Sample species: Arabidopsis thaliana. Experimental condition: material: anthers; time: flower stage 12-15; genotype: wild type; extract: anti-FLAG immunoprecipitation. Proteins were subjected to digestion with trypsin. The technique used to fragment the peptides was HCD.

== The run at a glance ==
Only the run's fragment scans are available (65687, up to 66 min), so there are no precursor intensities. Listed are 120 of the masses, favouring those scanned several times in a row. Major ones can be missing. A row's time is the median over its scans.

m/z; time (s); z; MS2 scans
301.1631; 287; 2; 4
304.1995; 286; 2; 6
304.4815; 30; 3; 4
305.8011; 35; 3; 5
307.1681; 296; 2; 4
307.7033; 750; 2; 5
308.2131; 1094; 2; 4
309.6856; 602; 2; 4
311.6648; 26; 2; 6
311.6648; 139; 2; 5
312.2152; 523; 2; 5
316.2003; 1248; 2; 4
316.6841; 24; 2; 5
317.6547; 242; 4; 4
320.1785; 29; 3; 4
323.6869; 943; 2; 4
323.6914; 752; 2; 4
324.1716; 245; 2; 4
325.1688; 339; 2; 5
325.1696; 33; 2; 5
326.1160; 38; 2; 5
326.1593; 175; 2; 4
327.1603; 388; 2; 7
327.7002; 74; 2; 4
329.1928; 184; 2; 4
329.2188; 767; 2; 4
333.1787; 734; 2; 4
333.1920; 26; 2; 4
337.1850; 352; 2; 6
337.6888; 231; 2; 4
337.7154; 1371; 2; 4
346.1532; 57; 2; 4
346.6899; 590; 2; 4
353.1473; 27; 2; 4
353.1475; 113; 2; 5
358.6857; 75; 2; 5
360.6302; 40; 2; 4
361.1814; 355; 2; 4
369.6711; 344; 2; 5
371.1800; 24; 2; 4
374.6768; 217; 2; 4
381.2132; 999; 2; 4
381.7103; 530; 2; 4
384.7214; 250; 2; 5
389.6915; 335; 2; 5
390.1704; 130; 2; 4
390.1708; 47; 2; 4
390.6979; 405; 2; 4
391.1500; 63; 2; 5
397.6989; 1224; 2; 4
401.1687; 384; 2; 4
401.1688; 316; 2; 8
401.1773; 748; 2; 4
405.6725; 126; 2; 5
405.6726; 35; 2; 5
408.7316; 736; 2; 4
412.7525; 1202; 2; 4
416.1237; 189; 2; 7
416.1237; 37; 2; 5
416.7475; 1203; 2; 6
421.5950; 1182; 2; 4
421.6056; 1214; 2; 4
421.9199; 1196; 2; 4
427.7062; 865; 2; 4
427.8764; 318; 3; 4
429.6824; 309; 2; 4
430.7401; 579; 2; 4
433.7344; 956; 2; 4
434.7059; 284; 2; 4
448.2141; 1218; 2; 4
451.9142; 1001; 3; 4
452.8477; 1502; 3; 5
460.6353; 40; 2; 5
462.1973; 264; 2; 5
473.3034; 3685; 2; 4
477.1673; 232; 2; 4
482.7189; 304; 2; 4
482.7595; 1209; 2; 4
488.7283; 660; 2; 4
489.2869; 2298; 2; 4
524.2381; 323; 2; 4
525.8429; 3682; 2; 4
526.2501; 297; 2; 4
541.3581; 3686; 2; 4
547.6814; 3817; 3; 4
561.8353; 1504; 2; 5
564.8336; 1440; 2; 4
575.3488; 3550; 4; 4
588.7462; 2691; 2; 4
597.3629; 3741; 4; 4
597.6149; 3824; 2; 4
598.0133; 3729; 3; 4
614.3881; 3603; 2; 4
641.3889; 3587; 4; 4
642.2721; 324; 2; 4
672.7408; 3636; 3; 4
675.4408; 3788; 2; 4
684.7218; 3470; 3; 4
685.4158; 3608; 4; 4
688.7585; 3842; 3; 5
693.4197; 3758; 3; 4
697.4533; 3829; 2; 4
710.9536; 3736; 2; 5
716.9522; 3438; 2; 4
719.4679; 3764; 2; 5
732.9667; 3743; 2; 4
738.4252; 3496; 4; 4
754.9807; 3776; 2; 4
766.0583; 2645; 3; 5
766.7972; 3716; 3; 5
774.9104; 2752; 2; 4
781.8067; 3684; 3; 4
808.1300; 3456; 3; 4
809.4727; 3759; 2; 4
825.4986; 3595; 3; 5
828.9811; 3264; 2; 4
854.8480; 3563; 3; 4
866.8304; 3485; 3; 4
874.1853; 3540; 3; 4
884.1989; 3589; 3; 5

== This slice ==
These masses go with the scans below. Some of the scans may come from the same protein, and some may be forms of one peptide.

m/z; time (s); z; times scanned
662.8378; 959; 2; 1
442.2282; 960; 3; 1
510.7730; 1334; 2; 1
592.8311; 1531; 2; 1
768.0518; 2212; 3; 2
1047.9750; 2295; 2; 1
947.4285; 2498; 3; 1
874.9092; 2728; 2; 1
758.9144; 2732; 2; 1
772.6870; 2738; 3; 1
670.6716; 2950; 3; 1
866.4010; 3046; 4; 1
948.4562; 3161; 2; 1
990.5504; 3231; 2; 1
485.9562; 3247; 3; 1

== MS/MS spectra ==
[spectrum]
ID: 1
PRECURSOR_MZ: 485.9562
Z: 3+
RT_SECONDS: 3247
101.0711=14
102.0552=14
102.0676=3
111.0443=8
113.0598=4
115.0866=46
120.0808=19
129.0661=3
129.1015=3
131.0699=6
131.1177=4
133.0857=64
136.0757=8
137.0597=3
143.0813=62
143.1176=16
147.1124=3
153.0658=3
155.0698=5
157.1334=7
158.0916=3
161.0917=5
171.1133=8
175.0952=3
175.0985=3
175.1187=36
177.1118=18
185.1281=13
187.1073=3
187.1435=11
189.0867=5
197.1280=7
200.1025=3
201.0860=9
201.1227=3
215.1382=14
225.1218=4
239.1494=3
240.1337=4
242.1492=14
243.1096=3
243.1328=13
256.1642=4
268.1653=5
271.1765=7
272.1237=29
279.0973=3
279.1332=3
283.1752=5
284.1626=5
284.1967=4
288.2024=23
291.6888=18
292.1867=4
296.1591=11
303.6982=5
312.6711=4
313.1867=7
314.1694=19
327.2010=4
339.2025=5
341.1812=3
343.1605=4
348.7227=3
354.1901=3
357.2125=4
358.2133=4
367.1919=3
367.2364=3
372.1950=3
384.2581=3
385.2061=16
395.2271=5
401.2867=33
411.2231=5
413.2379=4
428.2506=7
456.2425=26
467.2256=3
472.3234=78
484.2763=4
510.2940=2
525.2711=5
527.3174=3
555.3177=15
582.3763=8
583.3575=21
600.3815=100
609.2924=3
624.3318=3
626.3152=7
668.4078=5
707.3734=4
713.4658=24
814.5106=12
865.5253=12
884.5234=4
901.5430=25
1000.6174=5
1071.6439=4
Annotated peaks: y1 = 175.1187 | y2 = 288.2024 | y3 = 401.2867 | y4 = 472.3234 | y5 = 600.3815 | y6 = 713.4658 | y7 = 814.5106 | y8 = 901.5430 | y9 = 1000.6174 | y10 = 1071.6439 | b2 = 143.0813 | b3 = 272.1237 | b4 = 385.2061 | b5 = 456.2425 | b6 = 555.3177 | y1-NH3 = 158.0916 | y2-NH3 = 271.1765 | y3-NH3 = 384.2581 | y5-NH3 = 583.3575 | y6-NH3 2+ = 348.7227 | y8-NH3 = 884.5234 | b7-H2O = 624.3318 | a2 = 115.0866 | a4 = 357.2125 | a5 = 428.2506 | a6 = 527.3174 | int(AV-CO) = 143.1176 | int(LA-CO) = 157.1334 | int(ST-CO) = 161.0917 | int(AV) = 171.1133 | int(LA) = 185.1281 | int(VS) = 187.1073 | int(TL-CO) = 187.1435 | int(ST) = 189.0867 | int(TL-H2O) = 197.1280 | int(QA) = 200.1025 | int(AE) = 201.0860 | int(TL) = 215.1382 | int(EL-H2O) = 225.1218 | int(LQ) = 242.1492 | int(EL) = 243.1328 | int(LAV) = 284.1967 | int(AEL-H2O) = 296.1591 | int(LQA) = 313.1867 | int(AEL) = 314.1694 | int(ELAV) = 413.2379 | Imm-Q = 101.0711 | Imm-E = 102.0552
Candidate sequences:
#1 AAELAVSTLQALLR | 99%

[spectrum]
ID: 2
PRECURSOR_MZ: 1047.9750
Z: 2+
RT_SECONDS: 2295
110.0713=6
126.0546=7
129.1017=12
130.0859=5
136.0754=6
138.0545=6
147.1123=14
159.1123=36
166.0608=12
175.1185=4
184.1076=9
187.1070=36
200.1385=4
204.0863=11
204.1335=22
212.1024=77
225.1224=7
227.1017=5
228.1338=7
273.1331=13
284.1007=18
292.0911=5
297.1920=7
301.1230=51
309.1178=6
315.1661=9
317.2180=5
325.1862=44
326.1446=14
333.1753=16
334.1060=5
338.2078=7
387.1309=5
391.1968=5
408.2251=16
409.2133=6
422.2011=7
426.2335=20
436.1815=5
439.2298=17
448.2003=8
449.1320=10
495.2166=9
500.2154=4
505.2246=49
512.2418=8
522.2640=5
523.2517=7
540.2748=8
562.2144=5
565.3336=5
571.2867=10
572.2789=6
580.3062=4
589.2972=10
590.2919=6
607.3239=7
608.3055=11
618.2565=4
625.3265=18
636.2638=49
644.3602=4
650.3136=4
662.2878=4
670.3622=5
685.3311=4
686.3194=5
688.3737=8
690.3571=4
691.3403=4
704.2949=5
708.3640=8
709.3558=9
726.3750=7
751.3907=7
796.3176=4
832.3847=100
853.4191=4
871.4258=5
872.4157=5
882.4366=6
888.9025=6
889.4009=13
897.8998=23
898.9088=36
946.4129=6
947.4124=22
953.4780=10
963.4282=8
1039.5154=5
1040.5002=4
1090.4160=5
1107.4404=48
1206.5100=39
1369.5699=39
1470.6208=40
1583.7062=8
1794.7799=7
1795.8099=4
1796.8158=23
Annotated peaks: y1 = 147.1123 | y2 = 204.1335 | y3 = 333.1753 | y4 = 448.2003 | y5 = 505.2246 | y6 = 636.2638 | y8 = 832.3847 | y9 = 947.4124 | y10 = 1107.4404 | y11 = 1206.5100 | y12 = 1369.5699 | y13 = 1470.6208 | y14 = 1583.7062 | y16 2+ = 897.8998 | b2 = 187.1070 | b5 = 512.2418 | b6 = 625.3265 | b7 = 726.3750 | y1-H2O = 129.1017 | y1-NH3 = 130.0859 | y3-H2O = 315.1661 | y6-H2O = 618.2565 | y10-NH3 = 1090.4160 | y16-H2O 2+ = 888.9025 | y17-NH3 2+ = 946.4129 | b5-NH3 = 495.2166 | b6-H2O = 607.3239 | b6-NH3 = 608.3055 | b7-H2O = 708.3640 | b7-NH3 = 709.3558 | b8-H2O = 871.4258 | b8-NH3 = 872.4157 | a2 = 159.1123 | int(NP-CO) = 184.1076 | int(NL-CO) = 200.1385 | int(NP) = 212.1024 | int(NL) = 228.1338 | int(PNL) = 325.1862 | int(NPN) = 326.1446 | int(PNLT) = 426.2335 | int(NPNL) = 439.2298 | int(PVMGD) = 500.2154 | int(PNLTY) = 589.2972 | Imm-Y = 136.0754 | y16-H2O 2+ iso1 = 889.4009
Candidate sequences:
#1 SVNPNLTYVC[Carbamidomethyl]DPVMGDEGK | 99%

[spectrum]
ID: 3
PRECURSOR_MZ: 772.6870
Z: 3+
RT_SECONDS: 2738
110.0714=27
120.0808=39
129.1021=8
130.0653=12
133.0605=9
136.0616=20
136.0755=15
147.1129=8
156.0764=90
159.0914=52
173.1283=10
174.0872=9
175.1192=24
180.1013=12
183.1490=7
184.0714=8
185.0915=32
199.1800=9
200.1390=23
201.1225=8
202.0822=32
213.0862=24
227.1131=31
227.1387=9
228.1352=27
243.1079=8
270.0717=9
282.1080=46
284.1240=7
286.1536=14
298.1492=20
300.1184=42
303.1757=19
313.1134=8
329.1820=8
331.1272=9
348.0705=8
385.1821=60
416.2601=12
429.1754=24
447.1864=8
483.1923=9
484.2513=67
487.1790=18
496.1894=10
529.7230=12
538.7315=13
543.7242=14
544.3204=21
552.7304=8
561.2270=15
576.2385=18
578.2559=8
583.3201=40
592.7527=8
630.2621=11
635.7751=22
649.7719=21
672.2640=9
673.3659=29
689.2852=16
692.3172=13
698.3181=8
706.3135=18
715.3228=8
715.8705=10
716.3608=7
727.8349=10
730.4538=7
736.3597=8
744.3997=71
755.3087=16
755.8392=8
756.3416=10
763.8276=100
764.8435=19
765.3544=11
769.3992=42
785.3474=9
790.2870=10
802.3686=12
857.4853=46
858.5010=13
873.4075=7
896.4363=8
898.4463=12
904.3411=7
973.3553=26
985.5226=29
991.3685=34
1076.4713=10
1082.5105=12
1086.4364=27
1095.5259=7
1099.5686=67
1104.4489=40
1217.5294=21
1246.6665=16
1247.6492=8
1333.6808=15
Annotated peaks: none
Candidate sequences: unassigned

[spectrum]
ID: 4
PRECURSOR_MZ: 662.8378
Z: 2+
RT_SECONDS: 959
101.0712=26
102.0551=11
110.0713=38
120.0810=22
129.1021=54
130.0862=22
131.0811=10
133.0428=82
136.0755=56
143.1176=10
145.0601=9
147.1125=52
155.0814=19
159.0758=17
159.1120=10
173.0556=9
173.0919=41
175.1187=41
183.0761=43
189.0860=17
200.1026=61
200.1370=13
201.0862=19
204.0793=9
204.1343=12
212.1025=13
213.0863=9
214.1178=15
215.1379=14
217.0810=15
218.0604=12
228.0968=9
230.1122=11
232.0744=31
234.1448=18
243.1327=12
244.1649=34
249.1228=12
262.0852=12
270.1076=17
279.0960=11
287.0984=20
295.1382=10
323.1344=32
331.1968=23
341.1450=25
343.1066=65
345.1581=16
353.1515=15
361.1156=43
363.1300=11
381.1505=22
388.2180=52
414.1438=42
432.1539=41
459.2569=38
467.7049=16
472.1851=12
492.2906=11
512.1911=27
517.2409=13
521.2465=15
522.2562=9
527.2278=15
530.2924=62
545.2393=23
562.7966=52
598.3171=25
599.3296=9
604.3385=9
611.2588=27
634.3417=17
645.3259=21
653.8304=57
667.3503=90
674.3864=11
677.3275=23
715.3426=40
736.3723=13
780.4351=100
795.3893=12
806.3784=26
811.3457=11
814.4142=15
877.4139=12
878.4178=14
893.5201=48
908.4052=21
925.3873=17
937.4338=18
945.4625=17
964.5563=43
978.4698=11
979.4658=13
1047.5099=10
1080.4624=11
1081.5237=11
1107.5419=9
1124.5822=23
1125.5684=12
Annotated peaks: y1 = 147.1125 | y2 = 234.1448 | y3 = 331.1968 | y4 = 388.2180 | y5 = 459.2569 | y6 = 530.2924 | y7 = 667.3503 | y8 = 780.4351 | y9 = 893.5201 | y10 = 964.5563 | y11 = 1124.5822 | y11 2+ = 562.7966 | y12 2+ = 598.3171 | b2 = 201.0862 | b3 = 361.1156 | b4 = 432.1539 | b5 = 545.2393 | y1-H2O = 129.1021 | y1-NH3 = 130.0862 | b2-H2O = 183.0761 | b3-H2O = 343.1066 | b4-H2O = 414.1438 | b5-H2O = 527.2278 | a1 = 102.0551 | a2 = 173.0919 | a5 = 517.2409 | p-H2O 2+ = 653.8304 | int(GP) = 155.0814 | int(AAG) = 200.1026 | int(AC[Carbamidomethyl]-CO) = 204.0793 | int(AC[Carbamidomethyl]) = 232.0744 | int(C[Carbamidomethyl]AI) = 345.1581 | Imm-H = 110.0713 | Imm-C(cam) = 133.0428
Candidate sequences:
#1 EAC[Carbamidomethyl]AILHAAGPSK | 99%

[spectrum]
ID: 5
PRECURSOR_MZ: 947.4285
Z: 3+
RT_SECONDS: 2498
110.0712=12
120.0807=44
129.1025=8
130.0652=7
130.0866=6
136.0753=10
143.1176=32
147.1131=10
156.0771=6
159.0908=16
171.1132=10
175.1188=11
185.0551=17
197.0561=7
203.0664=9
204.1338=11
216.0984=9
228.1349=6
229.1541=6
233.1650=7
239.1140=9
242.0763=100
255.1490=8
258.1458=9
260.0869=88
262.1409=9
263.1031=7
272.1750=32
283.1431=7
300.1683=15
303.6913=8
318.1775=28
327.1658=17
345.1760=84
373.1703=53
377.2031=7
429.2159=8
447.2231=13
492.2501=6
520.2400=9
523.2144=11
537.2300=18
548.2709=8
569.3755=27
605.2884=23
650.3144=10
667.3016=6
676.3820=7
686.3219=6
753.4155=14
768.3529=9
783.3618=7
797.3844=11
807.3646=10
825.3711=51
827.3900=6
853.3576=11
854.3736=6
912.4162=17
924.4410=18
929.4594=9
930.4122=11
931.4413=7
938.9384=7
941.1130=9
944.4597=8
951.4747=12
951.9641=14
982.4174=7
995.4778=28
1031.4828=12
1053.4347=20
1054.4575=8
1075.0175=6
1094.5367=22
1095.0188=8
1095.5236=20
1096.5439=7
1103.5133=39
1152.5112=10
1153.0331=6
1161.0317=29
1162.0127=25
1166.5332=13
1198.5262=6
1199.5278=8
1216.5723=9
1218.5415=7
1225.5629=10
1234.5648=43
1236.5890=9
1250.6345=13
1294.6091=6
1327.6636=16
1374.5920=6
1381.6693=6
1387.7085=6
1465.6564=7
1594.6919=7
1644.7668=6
Annotated peaks: y1 = 147.1131 | y2 = 204.1338 | y3 = 318.1775 | y4 = 447.2231 | y5 = 548.2709 | y6 = 605.2884 | y7 = 768.3529 | y8 = 825.3711 | y9 = 924.4410 | y10 = 995.4778 | y11 = 1094.5367 | y13 = 1250.6345 | y14 = 1387.7085 | y19 2+ = 951.4747 | y20 2+ = 1031.4828 | y21 2+ = 1075.0175 | y22 2+ = 1103.5133 | y23 2+ = 1161.0317 | y24 2+ = 1234.5648 | b2 = 203.0664 | b3 = 260.0869 | b4 = 373.1703 | b5 = 520.2400 | y1-H2O = 129.1025 | y1-NH3 = 130.0866 | y3-H2O = 300.1683 | y4-H2O = 429.2159 | y8-H2O = 807.3646 | y22-NH3 2+ = 1095.0188 | y23-NH3 2+ = 1152.5112 | y24-H2O 2+ = 1225.5629 | b2-H2O = 185.0551 | b3-H2O = 242.0763 | a4 = 345.1760 | int(GI-CO) = 143.1176 | int(GI) = 171.1132 | int(AVG) = 228.1349 | int(SGI) = 258.1458 | int(FD) = 263.1031 | Imm-H = 110.0712 | Imm-F = 120.0807 | Imm-Y = 136.0753 | y22-NH3 2+ iso1 = 1095.5236
Candidate sequences:
#1 DSGIFDGSC[Carbamidomethyl]GTQLDHGVVAVGYGTENGK | 99%

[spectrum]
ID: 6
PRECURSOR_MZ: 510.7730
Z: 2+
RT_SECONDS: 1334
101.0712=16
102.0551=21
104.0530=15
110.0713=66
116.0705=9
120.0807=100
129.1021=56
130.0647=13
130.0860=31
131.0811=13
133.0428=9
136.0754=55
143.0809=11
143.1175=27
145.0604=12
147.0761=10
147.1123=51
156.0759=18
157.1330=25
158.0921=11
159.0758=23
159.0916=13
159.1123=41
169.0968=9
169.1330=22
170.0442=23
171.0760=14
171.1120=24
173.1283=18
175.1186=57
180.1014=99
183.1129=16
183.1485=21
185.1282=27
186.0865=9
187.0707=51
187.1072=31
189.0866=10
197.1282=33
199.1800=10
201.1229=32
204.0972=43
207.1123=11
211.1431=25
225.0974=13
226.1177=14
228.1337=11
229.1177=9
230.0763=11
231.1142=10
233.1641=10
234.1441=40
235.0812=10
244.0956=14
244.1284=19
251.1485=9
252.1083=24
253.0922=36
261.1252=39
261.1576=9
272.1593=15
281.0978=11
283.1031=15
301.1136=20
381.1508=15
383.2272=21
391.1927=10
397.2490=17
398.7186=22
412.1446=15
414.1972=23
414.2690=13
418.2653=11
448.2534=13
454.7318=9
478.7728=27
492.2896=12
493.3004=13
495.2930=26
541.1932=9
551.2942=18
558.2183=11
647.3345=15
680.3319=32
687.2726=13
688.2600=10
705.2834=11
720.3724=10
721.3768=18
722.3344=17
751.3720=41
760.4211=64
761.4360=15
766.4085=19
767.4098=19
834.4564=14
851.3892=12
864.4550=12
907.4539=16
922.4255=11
Annotated peaks: y1 = 147.1123 | y2 = 234.1441 | y4 = 418.2653 | y6 = 647.3345 | y7 = 760.4211 | y8 = 907.4539 | b2 = 261.1252 | y1-H2O = 129.1021 | y1-NH3 = 130.0860 | y4-NH3 2+ = 201.1229 | b2-CH4SO = 197.1282 | p-CH4SO 2+ = 478.7728 | Imm-M = 104.0530
Candidate sequences:
#1 LM[Oxidation]LNDAISK | 90%

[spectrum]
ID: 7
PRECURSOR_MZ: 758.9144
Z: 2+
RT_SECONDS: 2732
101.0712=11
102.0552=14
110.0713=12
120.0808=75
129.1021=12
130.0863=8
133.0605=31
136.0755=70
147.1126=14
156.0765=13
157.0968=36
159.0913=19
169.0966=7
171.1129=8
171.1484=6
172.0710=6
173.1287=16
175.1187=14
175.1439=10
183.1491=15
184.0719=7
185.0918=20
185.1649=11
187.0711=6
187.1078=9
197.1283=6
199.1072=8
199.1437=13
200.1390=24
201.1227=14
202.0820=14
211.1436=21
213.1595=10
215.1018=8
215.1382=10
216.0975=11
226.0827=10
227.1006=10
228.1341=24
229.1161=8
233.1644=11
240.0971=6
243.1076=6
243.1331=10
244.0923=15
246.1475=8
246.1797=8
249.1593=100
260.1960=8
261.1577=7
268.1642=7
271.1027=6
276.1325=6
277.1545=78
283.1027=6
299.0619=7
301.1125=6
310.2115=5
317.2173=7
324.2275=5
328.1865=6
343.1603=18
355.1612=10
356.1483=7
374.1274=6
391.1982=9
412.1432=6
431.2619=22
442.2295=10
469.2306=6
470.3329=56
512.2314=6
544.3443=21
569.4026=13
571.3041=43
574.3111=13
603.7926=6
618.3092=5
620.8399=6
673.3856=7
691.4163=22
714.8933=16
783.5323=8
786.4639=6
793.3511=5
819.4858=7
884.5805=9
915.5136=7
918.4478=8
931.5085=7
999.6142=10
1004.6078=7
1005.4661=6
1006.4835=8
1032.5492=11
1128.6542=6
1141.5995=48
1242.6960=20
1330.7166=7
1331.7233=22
Annotated peaks: y1 = 175.1187 | y4 = 574.3111 | y5 = 673.3856 | y6 = 786.4639 | y7 = 915.5136 | y9 = 1141.5995 | y9 2+ = 571.3041 | y10 2+ = 620.8399 | b2 = 277.1545 | a2 = 249.1593 | int(PEE) = 356.1483 | int(PEEL) = 469.2306 | Imm-E = 102.0552 | Imm-H = 110.0713 | Imm-Y = 136.0755
Candidate sequences:
#1 LYVPEELVHVYR | 99%

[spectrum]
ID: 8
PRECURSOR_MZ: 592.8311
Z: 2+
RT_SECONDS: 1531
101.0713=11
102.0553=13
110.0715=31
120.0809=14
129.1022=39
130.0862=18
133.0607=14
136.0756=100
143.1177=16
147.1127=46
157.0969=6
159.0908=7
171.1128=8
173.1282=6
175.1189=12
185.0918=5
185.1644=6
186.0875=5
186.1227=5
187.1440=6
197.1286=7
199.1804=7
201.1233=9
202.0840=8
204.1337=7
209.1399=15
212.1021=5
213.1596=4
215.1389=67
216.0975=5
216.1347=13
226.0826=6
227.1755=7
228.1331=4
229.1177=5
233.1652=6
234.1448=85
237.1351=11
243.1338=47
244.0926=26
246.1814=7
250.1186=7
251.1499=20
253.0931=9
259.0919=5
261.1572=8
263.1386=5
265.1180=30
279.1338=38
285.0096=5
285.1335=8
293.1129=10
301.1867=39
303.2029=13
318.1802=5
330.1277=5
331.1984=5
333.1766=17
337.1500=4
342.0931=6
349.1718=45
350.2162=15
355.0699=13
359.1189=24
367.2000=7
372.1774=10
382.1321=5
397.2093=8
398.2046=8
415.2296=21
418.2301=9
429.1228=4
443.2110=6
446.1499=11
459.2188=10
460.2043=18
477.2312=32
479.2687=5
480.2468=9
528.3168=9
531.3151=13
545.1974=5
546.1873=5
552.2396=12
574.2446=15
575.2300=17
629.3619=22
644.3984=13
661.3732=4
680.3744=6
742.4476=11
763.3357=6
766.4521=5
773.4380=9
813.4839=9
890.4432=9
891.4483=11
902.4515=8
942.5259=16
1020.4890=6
Annotated peaks: y1 = 147.1127 | y2 = 204.1337 | y3 = 301.1867 | y4 = 415.2296 | y5 = 528.3168 | y6 = 629.3619 | y7 = 742.4476 | y8 = 813.4839 | y9 = 942.5259 | b2 = 243.1338 | b3 = 372.1774 | b4 = 443.2110 | y1-H2O = 129.1022 | y1-NH3 = 130.0862 | y2-H2O = 186.1227 | y4-NH3 = 398.2046 | a2 = 215.1389 | int(EEA) = 330.1277 | Imm-E = 102.0553
Candidate sequences:
#1 LEEALTINPGK | 99%

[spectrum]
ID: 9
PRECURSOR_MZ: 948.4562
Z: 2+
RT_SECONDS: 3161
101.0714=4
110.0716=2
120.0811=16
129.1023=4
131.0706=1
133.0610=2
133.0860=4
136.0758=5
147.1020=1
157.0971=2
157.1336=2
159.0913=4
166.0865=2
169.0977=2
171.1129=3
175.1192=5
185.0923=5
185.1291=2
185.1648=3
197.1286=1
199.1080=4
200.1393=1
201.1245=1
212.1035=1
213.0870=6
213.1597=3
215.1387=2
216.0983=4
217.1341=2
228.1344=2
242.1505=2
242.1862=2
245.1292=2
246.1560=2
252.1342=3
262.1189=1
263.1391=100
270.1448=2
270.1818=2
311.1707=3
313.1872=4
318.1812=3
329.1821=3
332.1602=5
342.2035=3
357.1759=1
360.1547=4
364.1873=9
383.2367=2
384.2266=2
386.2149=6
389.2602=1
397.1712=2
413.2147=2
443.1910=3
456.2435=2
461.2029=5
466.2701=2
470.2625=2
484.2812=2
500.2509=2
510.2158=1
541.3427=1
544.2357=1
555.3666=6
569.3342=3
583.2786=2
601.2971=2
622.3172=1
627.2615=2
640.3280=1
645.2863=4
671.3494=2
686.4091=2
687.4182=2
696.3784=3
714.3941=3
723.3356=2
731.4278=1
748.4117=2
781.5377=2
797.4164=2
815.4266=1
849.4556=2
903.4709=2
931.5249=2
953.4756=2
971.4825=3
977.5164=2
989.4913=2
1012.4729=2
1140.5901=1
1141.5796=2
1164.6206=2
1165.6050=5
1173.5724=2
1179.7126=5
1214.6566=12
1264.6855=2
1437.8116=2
Annotated peaks: y1 = 166.0865 | y2 = 263.1391 | y3 = 364.1873 | y6 = 723.3356 | b2 = 185.0923 | b3 = 332.1602 | b5 = 500.2509 | b6 = 601.2971 | b8 = 815.4266 | b10 = 989.4913 | b12 = 1173.5724 | y2-H2O = 245.1292 | b7-H2O = 696.3784 | b8-H2O = 797.4164 | b10-H2O = 971.4825 | a2 = 157.0971 | int(PA) = 169.0977 | int(TP-CO) = 171.1129 | int(TI-H2O) = 197.1286 | int(TP) = 199.1080 | int(PD) = 213.0870 | int(TI) = 215.1387 | int(PAT-H2O) = 252.1342 | int(PAT) = 270.1448 | int(PDF) = 360.1547 | int(PSPD) = 397.1712 | int(PDFT) = 461.2029 | int(PSPDFT) = 645.2863 | Imm-F = 120.0811
Candidate sequences:
#1 SPFPATITSSPSPDFTPF | 99%

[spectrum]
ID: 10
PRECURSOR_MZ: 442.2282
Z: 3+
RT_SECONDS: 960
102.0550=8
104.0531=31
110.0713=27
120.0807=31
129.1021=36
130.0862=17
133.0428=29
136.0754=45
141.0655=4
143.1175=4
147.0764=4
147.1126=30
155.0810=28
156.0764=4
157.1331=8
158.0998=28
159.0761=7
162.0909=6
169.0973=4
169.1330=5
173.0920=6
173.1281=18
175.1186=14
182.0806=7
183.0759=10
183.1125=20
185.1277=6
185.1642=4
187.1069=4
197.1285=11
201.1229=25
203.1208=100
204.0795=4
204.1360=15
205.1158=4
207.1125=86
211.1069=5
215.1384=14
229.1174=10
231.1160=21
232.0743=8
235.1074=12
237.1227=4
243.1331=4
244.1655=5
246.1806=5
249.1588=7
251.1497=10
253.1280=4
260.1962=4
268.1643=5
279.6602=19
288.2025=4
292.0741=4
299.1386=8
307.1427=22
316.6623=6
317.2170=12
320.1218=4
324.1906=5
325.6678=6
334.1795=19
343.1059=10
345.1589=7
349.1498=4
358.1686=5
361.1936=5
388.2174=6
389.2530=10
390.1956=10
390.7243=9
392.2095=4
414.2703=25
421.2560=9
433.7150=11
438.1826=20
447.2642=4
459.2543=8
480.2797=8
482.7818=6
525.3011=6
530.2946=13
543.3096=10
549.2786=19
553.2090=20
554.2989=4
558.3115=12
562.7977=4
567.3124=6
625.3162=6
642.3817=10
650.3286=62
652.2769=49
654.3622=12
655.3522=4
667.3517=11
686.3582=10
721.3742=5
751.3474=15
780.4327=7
Same neutral mass as scan 4, in a different charge state and at about the same time. Recurring here: scan 4's y1, y4, y5, y6, y7, y8 and y11 2+.
Annotated peaks: y1 = 147.1126 | y4 = 388.2174 | y5 = 459.2543 | y6 = 530.2946 | y7 = 667.3517 | y7 2+ = 334.1795 | y8 = 780.4327 | y8 2+ = 390.7243 | y9 2+ = 447.2642 | y10 2+ = 482.7818 | y11 2+ = 562.7977 | b8 2+ = 433.7150 | y1-H2O = 129.1021 | y1-NH3 = 130.0862 | y7-NH3 = 650.3286 | y7-NH3 2+ = 325.6678 | b2-H2O = 183.0759 | b3-H2O = 343.1059 | a1 = 102.0550 | a2 = 173.0920 | int(C[Carbamidomethyl]AI) = 345.1589 | Imm-H = 110.0713 | Imm-C(cam) = 133.0428
Candidate sequences:
#1 EAC[Carbamidomethyl]AILHAAGPSK | 99%

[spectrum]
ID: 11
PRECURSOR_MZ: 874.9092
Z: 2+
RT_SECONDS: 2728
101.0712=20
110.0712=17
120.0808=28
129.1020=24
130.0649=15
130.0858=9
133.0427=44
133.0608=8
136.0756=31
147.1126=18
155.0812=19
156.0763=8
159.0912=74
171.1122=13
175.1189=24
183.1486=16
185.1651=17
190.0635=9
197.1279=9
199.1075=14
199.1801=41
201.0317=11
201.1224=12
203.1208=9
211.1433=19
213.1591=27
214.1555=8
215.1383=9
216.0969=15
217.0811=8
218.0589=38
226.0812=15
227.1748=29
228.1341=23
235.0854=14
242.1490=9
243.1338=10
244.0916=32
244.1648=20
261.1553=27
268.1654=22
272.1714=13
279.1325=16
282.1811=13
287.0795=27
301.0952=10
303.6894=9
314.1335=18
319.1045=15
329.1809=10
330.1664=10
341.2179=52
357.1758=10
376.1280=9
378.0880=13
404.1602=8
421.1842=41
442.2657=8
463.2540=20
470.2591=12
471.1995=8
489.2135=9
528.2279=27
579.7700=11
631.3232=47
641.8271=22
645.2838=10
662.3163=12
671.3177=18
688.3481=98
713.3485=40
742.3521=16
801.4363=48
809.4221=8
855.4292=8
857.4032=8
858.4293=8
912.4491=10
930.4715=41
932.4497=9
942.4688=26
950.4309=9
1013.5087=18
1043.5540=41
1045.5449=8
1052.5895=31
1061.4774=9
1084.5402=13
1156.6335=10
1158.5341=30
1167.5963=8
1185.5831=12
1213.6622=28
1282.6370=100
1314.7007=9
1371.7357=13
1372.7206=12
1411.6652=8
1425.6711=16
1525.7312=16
Annotated peaks: y1 = 147.1126 | y2 = 261.1553 | y3 = 421.1842 | y5 = 631.3232 | y6 = 688.3481 | y7 = 801.4363 | y8 = 930.4715 | y9 = 1043.5540 | y10 = 1156.6335 | y11 = 1213.6622 | y12 = 1314.7007 | y13 = 1371.7357 | b2 = 218.0589 | b3 = 378.0880 | b10 = 1061.4774 | y1-H2O = 129.1020 | y1-NH3 = 130.0858 | y3-NH3 = 404.1602 | y6-NH3 = 671.3177 | y8-H2O = 912.4491 | a2 = 190.0635 | int(GTG) = 216.0969 | int(LGP) = 268.1654 | int(C[Carbamidomethyl]GT-H2O) = 301.0952 | int(C[Carbamidomethyl]GT) = 319.1045 | int(GTGL) = 329.1809 | int(C[Carbamidomethyl]GTG) = 376.1280 | Imm-C(cam) = 133.0427
Candidate sequences:
#1 GC[Carbamidomethyl]C[Carbamidomethyl]GTGLLELGPLC[Carbamidomethyl]NK | 99%

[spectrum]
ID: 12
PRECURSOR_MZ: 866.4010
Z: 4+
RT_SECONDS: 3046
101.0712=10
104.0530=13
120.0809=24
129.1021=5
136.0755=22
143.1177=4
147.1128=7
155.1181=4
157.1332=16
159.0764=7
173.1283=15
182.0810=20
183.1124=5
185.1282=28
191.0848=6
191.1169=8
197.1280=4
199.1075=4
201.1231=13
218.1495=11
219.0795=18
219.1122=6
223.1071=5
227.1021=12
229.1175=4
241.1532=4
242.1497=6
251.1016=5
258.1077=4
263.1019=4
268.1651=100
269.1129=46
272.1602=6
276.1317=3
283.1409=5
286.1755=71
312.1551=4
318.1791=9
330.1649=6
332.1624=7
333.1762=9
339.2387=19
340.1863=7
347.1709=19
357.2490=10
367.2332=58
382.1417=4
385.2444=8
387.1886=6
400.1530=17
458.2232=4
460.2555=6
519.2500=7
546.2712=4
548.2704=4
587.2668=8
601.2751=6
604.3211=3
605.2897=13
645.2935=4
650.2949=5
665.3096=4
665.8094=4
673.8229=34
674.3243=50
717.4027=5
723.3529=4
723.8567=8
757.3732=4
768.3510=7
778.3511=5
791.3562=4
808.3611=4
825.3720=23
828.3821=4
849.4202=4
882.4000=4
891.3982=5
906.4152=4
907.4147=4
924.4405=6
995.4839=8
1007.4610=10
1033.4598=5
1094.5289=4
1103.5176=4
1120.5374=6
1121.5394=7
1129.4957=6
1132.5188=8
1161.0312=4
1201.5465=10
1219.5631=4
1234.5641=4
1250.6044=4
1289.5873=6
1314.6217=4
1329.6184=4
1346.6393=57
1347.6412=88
Relative to scan 5, this peptide measures about 622.31 Da heavier. Shared peaks include scan 5's y1, y3, y5, y6, y7, y9, y22 2+ and y23 2+. Moved by the same mass: that scan's b2 to 825.3720 (b7 here), b3 to 882.4000 (b8 here), b4 to 995.4839 (b9 here).
Annotated peaks: y1 = 147.1128 | y3 = 318.1791 | y5 = 548.2704 | y6 = 605.2897 | y7 = 768.3510 | y9 = 924.4405 | y22 2+ = 1103.5176 | y23 2+ = 1161.0312 | b2 = 219.1122 | b3 = 347.1709 | b4 = 460.2555 | b7 = 825.3720 | b8 = 882.4000 | b9 = 995.4839 | b12 = 1314.6217 | b23 2+ = 1234.5641 | y1-H2O = 129.1021 | y9-NH3 = 907.4147 | b7-NH3 = 808.3611 | a2 = 191.1169 | Imm-Q = 101.0712 | Imm-F = 120.0809 | Imm-Y = 136.0755
Candidate sequences:
#1 AFQLYDSGIFDGSC[Carbamidomethyl]GTQLDHGVVAVGYGTENGK | 99%

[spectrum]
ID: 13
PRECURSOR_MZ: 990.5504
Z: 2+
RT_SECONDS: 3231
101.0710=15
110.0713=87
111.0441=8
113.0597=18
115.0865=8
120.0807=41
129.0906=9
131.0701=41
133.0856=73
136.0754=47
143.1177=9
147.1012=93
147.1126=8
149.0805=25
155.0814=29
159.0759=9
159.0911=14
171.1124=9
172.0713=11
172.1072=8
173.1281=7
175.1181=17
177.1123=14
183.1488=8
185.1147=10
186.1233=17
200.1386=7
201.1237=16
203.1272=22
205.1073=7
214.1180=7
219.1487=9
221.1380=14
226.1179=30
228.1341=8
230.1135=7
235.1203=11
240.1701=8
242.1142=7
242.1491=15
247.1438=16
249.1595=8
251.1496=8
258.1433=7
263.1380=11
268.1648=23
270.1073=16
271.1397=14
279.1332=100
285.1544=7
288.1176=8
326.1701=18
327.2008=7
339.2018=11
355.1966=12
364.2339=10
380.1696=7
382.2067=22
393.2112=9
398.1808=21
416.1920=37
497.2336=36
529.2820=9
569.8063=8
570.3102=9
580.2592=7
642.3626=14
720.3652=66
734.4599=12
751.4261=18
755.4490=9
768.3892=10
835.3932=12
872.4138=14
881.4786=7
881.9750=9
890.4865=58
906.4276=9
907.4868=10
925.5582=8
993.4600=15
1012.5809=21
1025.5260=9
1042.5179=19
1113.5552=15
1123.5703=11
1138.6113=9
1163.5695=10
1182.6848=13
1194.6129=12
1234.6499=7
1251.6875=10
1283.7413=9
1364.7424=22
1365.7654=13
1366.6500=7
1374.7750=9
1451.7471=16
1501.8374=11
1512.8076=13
Annotated peaks: y2 = 279.1332 | y3 = 416.1920 | y4 = 529.2820 | y5 = 642.3626 | y6 = 755.4490 | y8 = 925.5582 | y9 = 1012.5809 | y11 = 1182.6848 | y12 = 1283.7413 | y14 = 1512.8076 | y17 2+ = 890.4865 | b2 = 201.1237 | b4 = 355.1966 | y3-H2O = 398.1808 | y17-H2O 2+ = 881.4786 | y17-NH3 2+ = 881.9750 | a2 = 173.1281 | a4 = 327.2008 | int(SPG) = 242.1142 | int(GIS) = 258.1433 | int(PGL) = 268.1648 | int(GLN) = 285.1544 | int(LLH) = 364.2339 | int(PGLN) = 382.2067 | int(PGLND) = 497.2336 | Imm-H = 110.0713 | Imm-Y = 136.0754
Candidate sequences:
#1 LSPGLNDTGISGIILLHPY | 90%

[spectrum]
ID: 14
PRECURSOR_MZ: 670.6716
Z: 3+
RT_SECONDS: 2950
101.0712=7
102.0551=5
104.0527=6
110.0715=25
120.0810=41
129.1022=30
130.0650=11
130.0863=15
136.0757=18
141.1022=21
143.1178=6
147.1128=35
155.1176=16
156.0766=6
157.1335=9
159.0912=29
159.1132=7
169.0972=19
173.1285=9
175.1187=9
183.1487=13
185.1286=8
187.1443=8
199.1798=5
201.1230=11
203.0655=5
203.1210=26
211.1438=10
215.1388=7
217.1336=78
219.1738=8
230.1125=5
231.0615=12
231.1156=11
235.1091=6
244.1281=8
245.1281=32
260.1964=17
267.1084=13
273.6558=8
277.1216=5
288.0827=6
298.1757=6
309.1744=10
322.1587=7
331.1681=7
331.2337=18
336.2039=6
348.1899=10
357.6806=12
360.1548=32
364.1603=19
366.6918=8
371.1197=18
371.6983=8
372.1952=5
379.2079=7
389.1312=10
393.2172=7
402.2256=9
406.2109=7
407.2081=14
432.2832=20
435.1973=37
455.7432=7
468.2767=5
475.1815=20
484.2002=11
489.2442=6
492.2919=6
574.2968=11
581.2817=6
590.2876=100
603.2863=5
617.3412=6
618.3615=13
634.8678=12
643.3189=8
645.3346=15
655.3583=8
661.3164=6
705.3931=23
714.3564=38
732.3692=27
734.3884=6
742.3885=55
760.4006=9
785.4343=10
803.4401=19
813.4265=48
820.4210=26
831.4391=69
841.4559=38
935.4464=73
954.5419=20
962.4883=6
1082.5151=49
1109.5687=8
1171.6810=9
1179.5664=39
Annotated peaks: y1 = 147.1128 | y2 = 260.1964 | y3 = 331.2337 | y4 = 432.2832 | y5 = 618.3615 | y6 = 705.3931 | y7 = 820.4210 | y8 = 935.4464 | y9 = 1082.5151 | y10 = 1179.5664 | y10 2+ = 590.2876 | b2 = 169.0972 | b4 = 435.1973 | b6 = 645.3346 | b7 = 732.3692 | b8 = 831.4391 | y1-H2O = 129.1022 | y1-NH3 = 130.0863 | y10-H2O 2+ = 581.2817 | b7-H2O = 714.3564 | b7-H2O 2+ = 357.6806 | b8-H2O = 813.4265 | b9-H2O 2+ = 455.7432 | a2 = 141.1022 | a6 = 617.3412 | a8 = 803.4401 | int(AL-CO) = 157.1335 | int(IS-CO) = 173.1285 | int(PI-CO) = 183.1487 | int(AL) = 185.1286 | int(IS) = 201.1230 | int(DS) = 203.0655 | int(PI) = 211.1438 | int(PF-CO) = 217.1336 | int(DD) = 231.0615 | int(PF) = 245.1281 | int(EH) = 267.1084 | int(PIS) = 298.1757 | int(PFD) = 360.1548 | int(PEH) = 364.1603 | int(PFDD) = 475.1815 | int(PEHPI) = 574.2968 | Imm-E = 102.0551 | Imm-H = 110.0715 | Imm-F = 120.0810 | Imm-W = 159.0912
Candidate sequences:
#1 APEHPISVPFDDSWTALK | 99%

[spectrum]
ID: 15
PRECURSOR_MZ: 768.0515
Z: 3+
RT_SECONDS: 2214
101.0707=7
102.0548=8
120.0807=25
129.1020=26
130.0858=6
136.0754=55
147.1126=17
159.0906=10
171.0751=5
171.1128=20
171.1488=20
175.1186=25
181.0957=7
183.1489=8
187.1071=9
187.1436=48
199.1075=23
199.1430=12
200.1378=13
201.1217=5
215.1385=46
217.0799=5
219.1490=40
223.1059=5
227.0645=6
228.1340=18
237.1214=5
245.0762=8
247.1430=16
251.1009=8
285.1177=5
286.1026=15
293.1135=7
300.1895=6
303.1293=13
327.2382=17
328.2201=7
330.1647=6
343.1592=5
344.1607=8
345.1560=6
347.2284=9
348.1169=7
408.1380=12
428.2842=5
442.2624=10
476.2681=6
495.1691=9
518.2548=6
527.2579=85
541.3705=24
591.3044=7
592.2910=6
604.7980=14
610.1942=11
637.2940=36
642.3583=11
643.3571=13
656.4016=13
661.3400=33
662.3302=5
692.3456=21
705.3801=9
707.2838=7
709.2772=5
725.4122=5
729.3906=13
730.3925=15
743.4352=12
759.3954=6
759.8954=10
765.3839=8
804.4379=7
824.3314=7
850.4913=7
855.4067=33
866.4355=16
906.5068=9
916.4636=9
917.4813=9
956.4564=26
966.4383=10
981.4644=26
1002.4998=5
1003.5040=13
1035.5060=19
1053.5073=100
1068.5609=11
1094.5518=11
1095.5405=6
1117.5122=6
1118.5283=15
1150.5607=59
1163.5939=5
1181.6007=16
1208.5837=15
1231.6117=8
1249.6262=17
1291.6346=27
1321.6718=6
Annotated peaks: y1 = 147.1126 | y3 = 347.2284 | y4 = 476.2681 | y6 = 692.3456 | y7 = 855.4067 | y8 = 956.4564 | y9 = 1053.5073 | y9 2+ = 527.2579 | b3 = 327.2382 | b4 = 428.2842 | b5 = 541.3705 | b6 = 656.4016 | b7 = 743.4352 | b10 = 1150.5607 | b11 = 1249.6262 | y1-H2O = 129.1020 | y1-NH3 = 130.0858 | y9-H2O = 1035.5060 | y9-H2O 2+ = 518.2548 | b7-H2O = 725.4122 | b11-H2O = 1231.6117 | int(VVT) = 300.1895 | int(TID) = 330.1647 | int(YED) = 408.1380 | int(DSYE) = 495.1691 | int(PTYSEE) = 707.2838 | Imm-E = 102.0548 | Imm-Y = 136.0754
Candidate sequences:
#1 KVVTIDSYEDVPTYSEESLK | 99%

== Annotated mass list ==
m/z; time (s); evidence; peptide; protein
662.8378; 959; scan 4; EAC[Carbamidomethyl]AILHAAGPSK; PK
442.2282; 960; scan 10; EAC[Carbamidomethyl]AILHAAGPSK; PK
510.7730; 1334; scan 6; LM[Oxidation]LNDAISK; TOM20-2
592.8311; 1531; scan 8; LEEALTINPGK; TOM20-2
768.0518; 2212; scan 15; KVVTIDSYEDVPTYSEESLK; RD21A
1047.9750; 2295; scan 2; SVNPNLTYVC[Carbamidomethyl]DPVMGDEGK; PK
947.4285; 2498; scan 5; DSGIFDGSC[Carbamidomethyl]GTQLDHGVVAVGYGTENGK; RD21A
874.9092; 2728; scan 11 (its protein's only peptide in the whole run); GC[Carbamidomethyl]C[Carbamidomethyl]GTGLLELGPLC[Carbamidomethyl]NK; At1g20120 (rests on one peptide)
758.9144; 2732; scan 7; LYVPEELVHVYR; PK
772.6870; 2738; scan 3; unknown; -
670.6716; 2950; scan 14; APEHPISVPFDDSWTALK; CXE12
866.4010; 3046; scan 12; AFQLYDSGIFDGSC[Carbamidomethyl]GTQLDHGVVAVGYGTENGK; RD21A
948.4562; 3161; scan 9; SPFPATITSSPSPDFTPF; GNAT8
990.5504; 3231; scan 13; LSPGLNDTGISGIILLHPY; CXE12
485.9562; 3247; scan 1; AAELAVSTLQALLR; PK

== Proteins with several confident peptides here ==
- Scans 1, 2, 4, 7 and 10: 4 peptides of Pyridoxal kinase (PK, Q8W1X2). These scans cover residues 114-144, 177-189 and 254-267 of its 309 residues.
- Scans 5, 12 and 15: 3 peptides of Cysteine proteinase RD21A (RD21A, P43297). These scans cover residues 241-260 and 278-310 of its 462 residues.
- Scans 6 and 8: 2 peptides of Mitochondrial import receptor subunit TOM20-2 (TOM20-2, P82873). These scans cover residues 56-75 of its 210 residues.
- Scans 13 and 14: 2 peptides of Probable carboxylesterase 12 (CXE12, Q9SMN0). These scans cover residues 115-132 and 180-198 of its 324 residues.